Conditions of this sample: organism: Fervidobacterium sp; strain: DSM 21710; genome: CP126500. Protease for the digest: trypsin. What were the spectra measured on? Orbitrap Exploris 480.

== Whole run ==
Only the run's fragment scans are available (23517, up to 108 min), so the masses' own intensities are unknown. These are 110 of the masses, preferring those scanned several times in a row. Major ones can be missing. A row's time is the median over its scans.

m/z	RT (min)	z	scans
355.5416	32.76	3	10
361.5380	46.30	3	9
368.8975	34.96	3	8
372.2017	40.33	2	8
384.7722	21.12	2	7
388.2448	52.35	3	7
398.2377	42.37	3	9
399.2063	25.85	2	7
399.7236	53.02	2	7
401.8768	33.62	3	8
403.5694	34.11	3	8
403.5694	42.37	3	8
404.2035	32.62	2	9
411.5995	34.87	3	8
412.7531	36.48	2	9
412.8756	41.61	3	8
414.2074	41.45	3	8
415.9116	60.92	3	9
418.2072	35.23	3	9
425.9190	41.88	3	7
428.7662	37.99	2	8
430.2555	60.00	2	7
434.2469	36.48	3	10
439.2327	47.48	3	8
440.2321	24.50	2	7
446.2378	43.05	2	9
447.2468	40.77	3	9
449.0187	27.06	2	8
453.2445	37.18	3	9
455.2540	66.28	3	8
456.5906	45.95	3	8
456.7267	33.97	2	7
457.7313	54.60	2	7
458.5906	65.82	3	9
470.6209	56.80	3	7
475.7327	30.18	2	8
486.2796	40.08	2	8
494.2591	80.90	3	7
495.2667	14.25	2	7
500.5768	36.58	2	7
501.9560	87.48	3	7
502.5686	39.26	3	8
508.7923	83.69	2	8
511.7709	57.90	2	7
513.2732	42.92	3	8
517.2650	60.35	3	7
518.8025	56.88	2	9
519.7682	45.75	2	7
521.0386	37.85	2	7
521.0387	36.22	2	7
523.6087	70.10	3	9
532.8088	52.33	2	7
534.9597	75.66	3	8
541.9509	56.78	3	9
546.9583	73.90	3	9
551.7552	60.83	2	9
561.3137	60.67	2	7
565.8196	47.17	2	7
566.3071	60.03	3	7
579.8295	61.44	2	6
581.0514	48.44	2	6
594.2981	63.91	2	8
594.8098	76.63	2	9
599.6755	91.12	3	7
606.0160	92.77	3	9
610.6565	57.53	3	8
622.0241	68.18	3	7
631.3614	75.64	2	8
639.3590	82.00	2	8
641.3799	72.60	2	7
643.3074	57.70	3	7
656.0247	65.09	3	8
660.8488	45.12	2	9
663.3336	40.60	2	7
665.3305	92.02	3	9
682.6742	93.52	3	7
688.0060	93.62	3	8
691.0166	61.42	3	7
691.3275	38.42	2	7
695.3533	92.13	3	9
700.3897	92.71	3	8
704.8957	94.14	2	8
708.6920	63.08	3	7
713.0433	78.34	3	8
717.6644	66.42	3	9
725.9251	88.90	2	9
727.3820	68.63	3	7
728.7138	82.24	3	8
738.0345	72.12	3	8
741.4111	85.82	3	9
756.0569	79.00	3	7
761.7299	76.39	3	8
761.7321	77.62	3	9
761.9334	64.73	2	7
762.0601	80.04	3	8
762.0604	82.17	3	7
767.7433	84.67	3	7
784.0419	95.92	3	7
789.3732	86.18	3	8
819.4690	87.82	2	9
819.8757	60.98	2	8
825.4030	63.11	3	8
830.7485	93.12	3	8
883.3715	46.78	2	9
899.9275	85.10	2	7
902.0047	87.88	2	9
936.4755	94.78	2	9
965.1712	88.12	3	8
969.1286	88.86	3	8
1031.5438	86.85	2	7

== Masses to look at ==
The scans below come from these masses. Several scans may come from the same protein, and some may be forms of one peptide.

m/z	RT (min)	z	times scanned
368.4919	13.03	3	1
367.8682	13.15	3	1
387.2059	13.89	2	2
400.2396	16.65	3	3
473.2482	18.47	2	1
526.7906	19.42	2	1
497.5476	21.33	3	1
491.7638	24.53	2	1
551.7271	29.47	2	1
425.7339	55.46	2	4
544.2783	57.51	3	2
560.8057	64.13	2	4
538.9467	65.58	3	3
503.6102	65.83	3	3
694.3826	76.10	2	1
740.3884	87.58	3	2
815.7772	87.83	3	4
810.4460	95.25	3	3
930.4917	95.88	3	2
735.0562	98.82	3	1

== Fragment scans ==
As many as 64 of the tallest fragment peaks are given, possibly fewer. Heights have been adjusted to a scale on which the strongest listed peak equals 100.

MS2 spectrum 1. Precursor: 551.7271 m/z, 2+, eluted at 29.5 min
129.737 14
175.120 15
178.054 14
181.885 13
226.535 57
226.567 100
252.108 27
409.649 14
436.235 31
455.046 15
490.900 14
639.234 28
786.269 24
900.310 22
Candidate sequences: {"NHEEEM[Oxidation]NAL": "99%"}
Assigned peaks:
252.108 b2
639.234 b5
786.269 b6
900.310 b7

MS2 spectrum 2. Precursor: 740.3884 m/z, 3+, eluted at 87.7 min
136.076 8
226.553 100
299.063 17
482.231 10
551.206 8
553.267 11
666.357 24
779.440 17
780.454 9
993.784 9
Candidate sequences: {"GTLGTIHATDVM[Oxidation]NLILAYSGR": "30%", "GTIGTIHATDVM[Oxidation]NLILAYSGR": "30%"}
Leucine and isoleucine cannot be told apart here.
Source protein: Probable 2,3-bisphosphoglycerate-independent phosphoglycerate mutase (apgM, A0A172T1U0, Fervidobacterium pennivorans), if the peptide is right
Assigned peaks (top candidate):
136.076 imm(Y)
482.231 y4
553.267 y5
666.357 y6
779.440 y7

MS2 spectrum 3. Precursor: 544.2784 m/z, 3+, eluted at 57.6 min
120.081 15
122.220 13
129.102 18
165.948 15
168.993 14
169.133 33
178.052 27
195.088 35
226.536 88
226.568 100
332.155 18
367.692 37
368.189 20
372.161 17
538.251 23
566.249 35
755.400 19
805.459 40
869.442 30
Candidate sequences: {"GHSFHPVPIM[Oxidation]FFAK": "90%"}
Source protein: Probable 2,3-bisphosphoglycerate-independent phosphoglycerate mutase (apgM, A0A172T1U0, Fervidobacterium pennivorans)
Assigned peaks:
120.081 imm(F)
129.102 y1-H2O
195.088 b2
332.155 b6(2+)
538.251 a5
566.249 b5
805.459 y7-CH4SO
869.442 y7

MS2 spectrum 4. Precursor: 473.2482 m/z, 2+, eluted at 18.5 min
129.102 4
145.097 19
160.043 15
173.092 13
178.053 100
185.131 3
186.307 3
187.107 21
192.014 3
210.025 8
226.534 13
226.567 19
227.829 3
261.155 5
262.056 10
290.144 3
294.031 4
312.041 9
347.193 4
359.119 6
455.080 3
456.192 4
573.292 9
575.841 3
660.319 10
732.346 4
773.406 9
Candidate sequences: {"TALSPEAEK": "99%"}
Source protein: Probable 2,3-bisphosphoglycerate-independent phosphoglycerate mutase (apgM, A0A172T1U0, Fervidobacterium pennivorans)
Assigned peaks:
129.102 y1-H2O
145.097 a2
173.092 b2
347.193 y3
573.292 y5
660.319 y6
773.406 y7

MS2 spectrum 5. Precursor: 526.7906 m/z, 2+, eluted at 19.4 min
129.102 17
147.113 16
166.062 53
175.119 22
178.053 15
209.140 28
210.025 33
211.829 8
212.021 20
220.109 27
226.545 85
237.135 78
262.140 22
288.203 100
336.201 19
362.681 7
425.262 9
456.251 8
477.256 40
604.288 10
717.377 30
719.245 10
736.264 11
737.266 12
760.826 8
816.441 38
Candidate sequences: {"VHVIENVDK": "99%"}
Source protein: Probable 2,3-bisphosphoglycerate-independent phosphoglycerate mutase (apgM, A0A172T1U0, Fervidobacterium pennivorans)
Assigned peaks:
129.102 y1-H2O
147.113 y1
209.140 a2
237.135 b2
262.140 y2
336.201 b3
477.256 y8(2+)
604.288 y5
717.377 y6
816.441 y7

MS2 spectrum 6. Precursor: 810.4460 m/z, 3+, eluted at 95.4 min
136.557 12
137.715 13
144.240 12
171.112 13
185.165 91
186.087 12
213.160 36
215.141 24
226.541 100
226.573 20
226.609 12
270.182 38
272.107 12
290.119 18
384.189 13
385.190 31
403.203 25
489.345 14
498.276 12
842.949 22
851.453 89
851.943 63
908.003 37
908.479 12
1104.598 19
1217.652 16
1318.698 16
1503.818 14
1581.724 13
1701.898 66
Candidate sequences: {"LVGMTIIPTGQTIEDEIETLKK": "90%"}
Source protein: Probable 2,3-bisphosphoglycerate-independent phosphoglycerate mutase (apgM, A0A172T1U0, Fervidobacterium pennivorans)
Assigned peaks:
185.165 a2
186.087 int(GQ)
213.160 b2
215.141 int(TI)
270.182 b3
272.107 int(GMT-H2O)
290.119 int(GMT)
384.189 int(PTGQ)
403.203 int(GMTI)
489.345 y4
842.949 y15-NH3(2+)
851.453 y15(2+)
908.003 y16(2+)
1104.598 y9
1217.652 y10
1318.698 y11
1503.818 y13
1701.898 y15

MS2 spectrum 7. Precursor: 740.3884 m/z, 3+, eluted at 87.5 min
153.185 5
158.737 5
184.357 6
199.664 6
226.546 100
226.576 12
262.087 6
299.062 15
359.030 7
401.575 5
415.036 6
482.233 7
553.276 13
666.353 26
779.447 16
Candidate sequences: {"GTLGTIHATDVM[Oxidation]NLILAYSGR": "30%", "GTIGTIHATDVM[Oxidation]NLILAYSGR": "30%"}
Leucine and isoleucine cannot be told apart here.
Source protein: Probable 2,3-bisphosphoglycerate-independent phosphoglycerate mutase (apgM, A0A172T1U0, Fervidobacterium pennivorans), if the peptide is right
Assigned peaks (top candidate):
482.233 y4
553.276 y5
666.353 y6
779.447 y7

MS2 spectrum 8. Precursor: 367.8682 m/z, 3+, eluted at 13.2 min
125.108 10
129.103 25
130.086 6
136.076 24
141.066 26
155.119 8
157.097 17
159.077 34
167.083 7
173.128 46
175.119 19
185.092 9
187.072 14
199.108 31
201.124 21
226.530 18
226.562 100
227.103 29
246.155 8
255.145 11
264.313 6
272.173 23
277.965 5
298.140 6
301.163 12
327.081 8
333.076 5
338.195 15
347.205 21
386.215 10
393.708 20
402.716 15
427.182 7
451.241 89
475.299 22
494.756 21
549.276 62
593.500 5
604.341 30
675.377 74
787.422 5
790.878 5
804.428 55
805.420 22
Candidate sequences: {"LSPEAEKTAR": "99%"}
Source protein: Probable 2,3-bisphosphoglycerate-independent phosphoglycerate mutase (apgM, A0A172T1U0, Fervidobacterium pennivorans)
Assigned peaks:
157.097 int(SP-CO)
167.083 int(SP-H2O)
173.128 a2
175.119 y1
185.092 int(SP)
199.108 int(PE-CO)
201.124 b2
227.103 int(PE)
246.155 y2
298.140 int(PEA)
301.163 y8(3+)
338.195 y6(2+)
347.205 y3
393.708 y7-H2O(2+)
402.716 y7(2+)
427.182 int(PEAE)
451.241 y8(2+)
475.299 y4
494.756 y9(2+)
604.341 y5
675.377 y6
804.428 y7

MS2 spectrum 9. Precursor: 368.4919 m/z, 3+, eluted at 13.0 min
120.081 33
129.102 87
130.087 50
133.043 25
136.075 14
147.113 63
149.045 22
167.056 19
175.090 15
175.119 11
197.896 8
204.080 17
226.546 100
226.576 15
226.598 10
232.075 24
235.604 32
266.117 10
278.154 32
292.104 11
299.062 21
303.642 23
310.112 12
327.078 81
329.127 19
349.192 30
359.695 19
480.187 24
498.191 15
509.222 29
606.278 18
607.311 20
Candidate sequences: {"GDHSTPC[Carbamidomethyl]AMK": "99%"}
Source protein: Probable 2,3-bisphosphoglycerate-independent phosphoglycerate mutase (apgM, A0A172T1U0, Fervidobacterium pennivorans)
Assigned peaks:
129.102 y1-H2O
130.087 y1-NH3
133.043 imm(C(cam))
147.113 y1
278.154 y2
292.104 b3-H2O
303.642 y5(2+)
310.112 b3
329.127 int(PC[Carbamidomethyl]A)
349.192 y3
480.187 b5-H2O
498.191 b5
509.222 y4
606.278 y5

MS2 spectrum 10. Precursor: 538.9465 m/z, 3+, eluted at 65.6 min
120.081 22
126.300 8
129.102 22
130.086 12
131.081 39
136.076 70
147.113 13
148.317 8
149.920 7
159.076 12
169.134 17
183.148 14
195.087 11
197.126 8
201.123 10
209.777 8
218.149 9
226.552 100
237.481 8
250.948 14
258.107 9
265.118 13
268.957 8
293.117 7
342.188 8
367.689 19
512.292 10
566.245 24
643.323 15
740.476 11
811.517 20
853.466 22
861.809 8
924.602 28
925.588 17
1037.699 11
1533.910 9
Candidate sequences: {"GHSFHPVPIMFFAK": "99%"}
Source protein: Probable 2,3-bisphosphoglycerate-independent phosphoglycerate mutase (apgM, A0A172T1U0, Fervidobacterium pennivorans)
Assigned peaks:
120.081 imm(F)
129.102 y1-H2O
130.086 y1-NH3
147.113 y1
195.087 b2
201.123 y2-NH3
218.149 y2
512.292 y4
566.245 b5
643.323 y5
853.466 y7

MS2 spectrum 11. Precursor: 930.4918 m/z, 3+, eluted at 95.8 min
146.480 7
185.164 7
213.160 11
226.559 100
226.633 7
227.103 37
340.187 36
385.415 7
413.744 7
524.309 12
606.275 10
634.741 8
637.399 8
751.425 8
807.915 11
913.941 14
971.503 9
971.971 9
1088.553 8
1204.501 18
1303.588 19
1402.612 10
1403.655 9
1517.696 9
Candidate sequences: {"VLPEILALNPDVLVVTGDHSTPC[Carbamidomethyl]AMK": "60%"}
Source protein: Probable 2,3-bisphosphoglycerate-independent phosphoglycerate mutase (apgM, A0A172T1U0, Fervidobacterium pennivorans), if the peptide is right
Assigned peaks:
185.164 a2
213.160 b2
340.187 int(LPE)
524.309 int(PEILA)
606.275 y5
807.915 y15(2+)
913.941 y17(2+)
1204.501 y11
1303.588 y12

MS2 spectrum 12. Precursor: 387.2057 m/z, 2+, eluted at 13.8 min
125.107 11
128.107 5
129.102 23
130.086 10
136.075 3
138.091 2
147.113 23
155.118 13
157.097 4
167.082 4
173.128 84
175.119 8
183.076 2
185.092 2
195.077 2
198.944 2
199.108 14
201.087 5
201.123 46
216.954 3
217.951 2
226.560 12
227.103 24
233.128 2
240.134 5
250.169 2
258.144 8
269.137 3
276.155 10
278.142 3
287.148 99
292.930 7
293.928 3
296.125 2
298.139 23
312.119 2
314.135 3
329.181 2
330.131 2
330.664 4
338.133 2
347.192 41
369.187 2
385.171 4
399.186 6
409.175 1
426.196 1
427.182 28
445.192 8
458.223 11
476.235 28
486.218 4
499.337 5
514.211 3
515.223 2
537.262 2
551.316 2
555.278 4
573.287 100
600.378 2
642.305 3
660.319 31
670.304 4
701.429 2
Relative to scan 4, the neutral mass is about 172.09 Da lighter. The peaks in common include scan 4's y3, y5 and y6.
Candidate sequences: {"LSPEAEK": "99%"}
Source protein: Probable 2,3-bisphosphoglycerate-independent phosphoglycerate mutase (apgM, A0A172T1U0, Fervidobacterium pennivorans)
Assigned peaks:
129.102 y1-H2O
130.086 y1-NH3
147.113 y1
157.097 int(SP-CO)
167.082 int(SP-H2O)
173.128 a2
183.076 int(EA-H2O)
185.092 int(SP)
199.108 int(PE-CO)
201.087 int(EA)
201.123 b2
227.103 int(PE)
258.144 y2-H2O
276.155 y2
278.142 y5-H2O(2+)
287.148 y5(2+)
296.125 int(SPE-H2O)
298.139 int(PEA)
312.119 int(EAE-H2O)
314.135 int(SPE)
329.181 y3-H2O
330.131 int(EAE)
330.664 y6(2+)
347.192 y3
385.171 int(SPEA)
427.182 int(PEAE)
458.223 y4-H2O
476.235 y4
555.278 y5-H2O
573.287 y5
642.305 y6-H2O
660.319 y6

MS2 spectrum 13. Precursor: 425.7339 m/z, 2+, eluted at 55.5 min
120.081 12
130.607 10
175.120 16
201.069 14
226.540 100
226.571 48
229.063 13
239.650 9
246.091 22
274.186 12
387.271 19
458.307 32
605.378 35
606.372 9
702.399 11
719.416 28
Candidate sequences: {"MNFALVR": "99%"}
Source protein: Probable 2,3-bisphosphoglycerate-independent phosphoglycerate mutase (apgM, A0A172T1U0, Fervidobacterium pennivorans)
Assigned peaks:
120.081 imm(F)
175.120 y1
229.063 b2-NH3
246.091 b2
274.186 y2
387.271 y3
458.307 y4
605.378 y5
702.399 y6-NH3
719.416 y6

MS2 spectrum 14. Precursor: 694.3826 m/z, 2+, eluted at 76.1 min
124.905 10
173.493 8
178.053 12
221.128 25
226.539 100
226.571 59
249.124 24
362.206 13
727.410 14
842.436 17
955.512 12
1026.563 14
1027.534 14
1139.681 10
Candidate sequences: {"TFIAIDVNPEIR": "90%"}
Source protein: RNA 2',3'-cyclic phosphodiesterase (JM64_05595, A0A172T3S1, Fervidobacterium pennivorans)
Assigned peaks:
221.128 a2
249.124 b2
362.206 b3
727.410 y6
842.436 y7
955.512 y8
1026.563 y9

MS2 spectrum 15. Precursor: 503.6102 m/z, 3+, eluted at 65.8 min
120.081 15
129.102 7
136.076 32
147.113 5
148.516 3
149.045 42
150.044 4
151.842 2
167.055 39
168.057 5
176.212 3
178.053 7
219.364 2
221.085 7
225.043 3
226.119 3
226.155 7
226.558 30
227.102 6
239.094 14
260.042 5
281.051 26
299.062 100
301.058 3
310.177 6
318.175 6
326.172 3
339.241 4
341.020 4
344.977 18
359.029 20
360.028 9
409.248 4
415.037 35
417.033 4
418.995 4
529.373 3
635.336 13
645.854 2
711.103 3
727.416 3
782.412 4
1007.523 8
Candidate sequences: {"YPKLPQFPEVYK": "99%"}
Source protein: Probable 2,3-bisphosphoglycerate-independent phosphoglycerate mutase (apgM, A0A172T1U0, Fervidobacterium pennivorans)
Assigned peaks:
120.081 imm(F)
129.102 y1-H2O
136.076 imm(Y)
147.113 y1
310.177 y2
318.175 y5(2+)
409.248 y3
635.336 y5
727.416 b6
782.412 y6
1007.523 y8

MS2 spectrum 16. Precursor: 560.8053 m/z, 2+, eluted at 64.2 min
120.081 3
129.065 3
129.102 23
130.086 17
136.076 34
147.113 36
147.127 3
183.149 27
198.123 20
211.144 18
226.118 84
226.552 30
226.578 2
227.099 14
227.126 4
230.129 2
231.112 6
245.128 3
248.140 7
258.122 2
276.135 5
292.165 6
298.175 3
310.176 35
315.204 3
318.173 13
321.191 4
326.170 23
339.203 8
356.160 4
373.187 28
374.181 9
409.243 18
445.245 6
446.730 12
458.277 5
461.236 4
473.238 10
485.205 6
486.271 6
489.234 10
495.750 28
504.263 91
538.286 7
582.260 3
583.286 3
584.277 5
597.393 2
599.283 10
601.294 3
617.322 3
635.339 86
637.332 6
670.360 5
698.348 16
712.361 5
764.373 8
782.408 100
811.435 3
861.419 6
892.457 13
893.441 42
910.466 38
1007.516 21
Relative to scan 15, this peptide measures about 388.21 Da lighter. Shared peaks include scan 15's y1, y2, y3, y5, y5(2+), y6 and y8. Shifted by that mass: that scan's b6 to 339.203 (b3 here).
Candidate sequences: {"LPQFPEVYK": "99%"}
Source protein: Probable 2,3-bisphosphoglycerate-independent phosphoglycerate mutase (apgM, A0A172T1U0, Fervidobacterium pennivorans)
Assigned peaks:
120.081 imm(F)
129.102 y1-H2O
130.086 y1-NH3
136.076 imm(Y)
147.113 y1
183.149 a2
198.123 int(PQ-CO)
211.144 b2
226.118 int(PQ)
245.128 int(FP)
248.140 int(QF-CO)
276.135 int(QF)
292.165 y2-H2O
310.176 y2
318.173 y5(2+)
321.191 b3-H2O
326.170 int(PEV)
339.203 b3
373.187 int(PQF)
409.243 y3
446.730 y7-H2O(2+)
458.277 a4
473.238 int(FPEV)
486.271 b4
489.234 int(PEVY)
495.750 y8-NH3(2+)
504.263 y8(2+)
538.286 y4
599.283 int(PQFPE)
617.322 y5-H2O
635.339 y5
698.348 int(PQFPEV)
712.361 b6
782.408 y6
811.435 b7
892.457 y7-H2O
893.441 y7-NH3
910.466 y7
1007.516 y8

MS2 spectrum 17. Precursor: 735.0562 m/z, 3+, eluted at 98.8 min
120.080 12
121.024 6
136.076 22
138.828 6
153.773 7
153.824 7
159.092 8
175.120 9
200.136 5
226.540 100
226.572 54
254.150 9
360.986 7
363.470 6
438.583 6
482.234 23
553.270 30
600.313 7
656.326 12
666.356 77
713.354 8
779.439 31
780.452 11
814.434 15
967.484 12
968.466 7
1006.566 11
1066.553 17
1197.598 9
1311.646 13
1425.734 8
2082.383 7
Candidate sequences: {"GTLGTIHATDVMNLILAYSGR": "45%", "GTIGTIHATDVMNLILAYSGR": "45%"}
Leucine and isoleucine cannot be told apart here.
Source protein: Probable 2,3-bisphosphoglycerate-independent phosphoglycerate mutase (apgM, A0A172T1U0, Fervidobacterium pennivorans)
Assigned peaks (top candidate):
136.076 imm(Y)
175.120 y1
254.150 b3-H2O
482.234 y4
553.270 y5
656.326 b13(2+)
666.356 y6
779.439 y7
967.484 b10
1006.566 y9
1066.553 b11
1197.598 b12
1311.646 b13

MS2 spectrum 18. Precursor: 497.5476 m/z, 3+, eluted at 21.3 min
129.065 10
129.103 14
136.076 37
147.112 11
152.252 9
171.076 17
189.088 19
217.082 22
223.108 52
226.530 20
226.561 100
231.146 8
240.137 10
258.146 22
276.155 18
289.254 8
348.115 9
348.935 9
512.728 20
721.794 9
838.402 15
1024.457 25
Candidate sequences: {"TDSYGEDGKFDEK": "90%"}
Source protein: Probable 2,3-bisphosphoglycerate-independent phosphoglycerate mutase (apgM, A0A172T1U0, Fervidobacterium pennivorans)
Assigned peaks:
129.103 y1-H2O
136.076 imm(Y)
147.112 y1
189.088 a2
217.082 b2
258.146 y2-H2O
276.155 y2
512.728 y9(2+)
838.402 y7
1024.457 y9

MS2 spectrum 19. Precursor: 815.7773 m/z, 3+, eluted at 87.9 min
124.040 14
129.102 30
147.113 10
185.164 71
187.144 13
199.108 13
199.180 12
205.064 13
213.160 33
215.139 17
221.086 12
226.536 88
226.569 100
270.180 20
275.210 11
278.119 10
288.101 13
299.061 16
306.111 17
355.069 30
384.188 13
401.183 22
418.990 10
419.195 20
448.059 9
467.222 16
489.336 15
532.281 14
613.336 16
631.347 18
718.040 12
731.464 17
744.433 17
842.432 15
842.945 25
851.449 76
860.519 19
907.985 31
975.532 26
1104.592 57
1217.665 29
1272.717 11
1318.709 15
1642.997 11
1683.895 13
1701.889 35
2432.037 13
Compared with scan 6, the neutral mass is about 15.99 Da heavier. Recurring here: that scan's b3, y4, y9, y10, y11, y15, y15(2+) and y16(2+).
Candidate sequences: {"LVGM[Oxidation]TIIPTGQTIEDEIETLKK": "99%"}
Source protein: Probable 2,3-bisphosphoglycerate-independent phosphoglycerate mutase (apgM, A0A172T1U0, Fervidobacterium pennivorans)
Assigned peaks:
129.102 y1-H2O
147.113 y1
185.164 a2
187.144 int(TI-CO)
199.108 int(PT)
205.064 int(GM[Oxidation])
213.160 b2
215.139 int(TI)
270.180 b3
275.210 y2
288.101 int(GM[Oxidation]T-H2O)
306.111 int(GM[Oxidation]T)
384.188 int(PTGQ)
419.195 int(GM[Oxidation]TI)
489.336 y4
613.336 b6-H2O
631.347 b6
731.464 y6
744.433 b7
842.432 y15-H2O(2+)
842.945 y15-NH3(2+)
851.449 y15(2+)
860.519 y7
907.985 y16(2+)
975.532 y8
1104.592 y9
1217.665 y10
1318.709 y11
1683.895 y15-H2O
1701.889 y15

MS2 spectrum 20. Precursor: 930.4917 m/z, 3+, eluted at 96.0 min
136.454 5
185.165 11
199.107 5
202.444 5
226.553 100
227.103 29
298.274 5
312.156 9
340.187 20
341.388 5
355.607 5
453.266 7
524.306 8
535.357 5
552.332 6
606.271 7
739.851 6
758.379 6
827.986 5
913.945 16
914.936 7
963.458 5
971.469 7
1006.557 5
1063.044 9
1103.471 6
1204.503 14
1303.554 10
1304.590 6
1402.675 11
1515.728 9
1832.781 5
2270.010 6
Candidate sequences: {"VLPEILALNPDVLVVTGDHSTPC[Carbamidomethyl]AMK": "90%"}
Source protein: Probable 2,3-bisphosphoglycerate-independent phosphoglycerate mutase (apgM, A0A172T1U0, Fervidobacterium pennivorans)
Assigned peaks:
185.165 a2
312.156 int(PDV)
340.187 int(LPE)
524.306 int(PEILA)
552.332 b5
606.271 y5
758.379 y14(2+)
913.945 y17(2+)
1063.044 y20(2+)
1103.471 y10
1204.503 y11
1303.554 y12
1515.728 y14

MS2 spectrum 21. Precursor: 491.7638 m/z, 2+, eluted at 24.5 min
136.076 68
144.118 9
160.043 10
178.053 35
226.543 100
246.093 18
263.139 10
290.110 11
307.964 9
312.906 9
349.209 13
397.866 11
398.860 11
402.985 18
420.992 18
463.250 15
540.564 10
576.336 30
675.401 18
Candidate sequences: {"GSYVINTTK": "99%"}
Source protein: Elongation factor G (fusA, A0A172T0X1, Fervidobacterium pennivorans)
Assigned peaks:
136.076 imm(Y)
290.110 b3-H2O
349.209 y3
463.250 y4
576.336 y5
675.401 y6

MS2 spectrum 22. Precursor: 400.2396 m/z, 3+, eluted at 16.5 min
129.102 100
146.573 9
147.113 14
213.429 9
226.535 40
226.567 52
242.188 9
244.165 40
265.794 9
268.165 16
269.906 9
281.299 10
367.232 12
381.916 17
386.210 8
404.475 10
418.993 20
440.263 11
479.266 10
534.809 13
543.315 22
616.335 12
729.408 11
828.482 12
Candidate sequences: {"IKEVLKDEPK": "99%"}
Source protein: Probable 2,3-bisphosphoglycerate-independent phosphoglycerate mutase (apgM, A0A172T1U0, Fervidobacterium pennivorans)
Assigned peaks:
129.102 y1-H2O
147.113 y1
242.188 b2
244.165 y2
479.266 y8(2+)
534.809 y9-NH3(2+)
543.315 y9(2+)
616.335 y5
729.408 y6
828.482 y7

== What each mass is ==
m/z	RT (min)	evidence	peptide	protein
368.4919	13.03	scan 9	GDHSTPC[Carbamidomethyl]AMK	apgM
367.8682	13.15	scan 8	LSPEAEKTAR	apgM
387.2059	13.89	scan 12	LSPEAEK	apgM
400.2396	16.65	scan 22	IKEVLKDEPK	apgM
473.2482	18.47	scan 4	TALSPEAEK	apgM
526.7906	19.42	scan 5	VHVIENVDK	apgM
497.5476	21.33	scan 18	TDSYGEDGKFDEK	apgM
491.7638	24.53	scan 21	GSYVINTTK	fusA
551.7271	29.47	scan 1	NHEEEM[Oxidation]NAL	-
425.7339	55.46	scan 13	MNFALVR	apgM
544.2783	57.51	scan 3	GHSFHPVPIM[Oxidation]FFAK	apgM
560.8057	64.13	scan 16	LPQFPEVYK	apgM
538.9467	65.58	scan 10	GHSFHPVPIMFFAK	apgM
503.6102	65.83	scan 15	YPKLPQFPEVYK	apgM
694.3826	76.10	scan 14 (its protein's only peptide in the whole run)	TFIAIDVNPEIR	RNA 2',3'-cyclic phosphodiesterase (A0A172T3S1) (rests on one peptide)
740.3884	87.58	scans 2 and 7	GTLGTIHATDVM[Oxidation]NLILAYSGR (only a guess)	apgM, if the peptide is right
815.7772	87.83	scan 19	LVGM[Oxidation]TIIPTGQTIEDEIETLKK	apgM
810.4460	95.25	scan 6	LVGMTIIPTGQTIEDEIETLKK	apgM
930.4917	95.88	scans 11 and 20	VLPEILALNPDVLVVTGDHSTPC[Carbamidomethyl]AMK	apgM
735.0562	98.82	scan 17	GTLGTIHATDVMNLILAYSGR (I or L uncertain)	apgM

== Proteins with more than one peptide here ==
- Scans 3, 4, 5, 6, 8, 9, 10, 12, 13, 15, 16, 17, 18, 19, 20 and 22: 14 peptides of Probable 2,3-bisphosphoglycerate-independent phosphoglycerate mutase (apgM, A0A172T1U0, Fervidobacterium pennivorans). These scans cover residues 192-203, 212-228, 233-244, 262-283, 298-359 and 377-397 of its 403 residues. Scans 2, 7 and 11 may belong here too.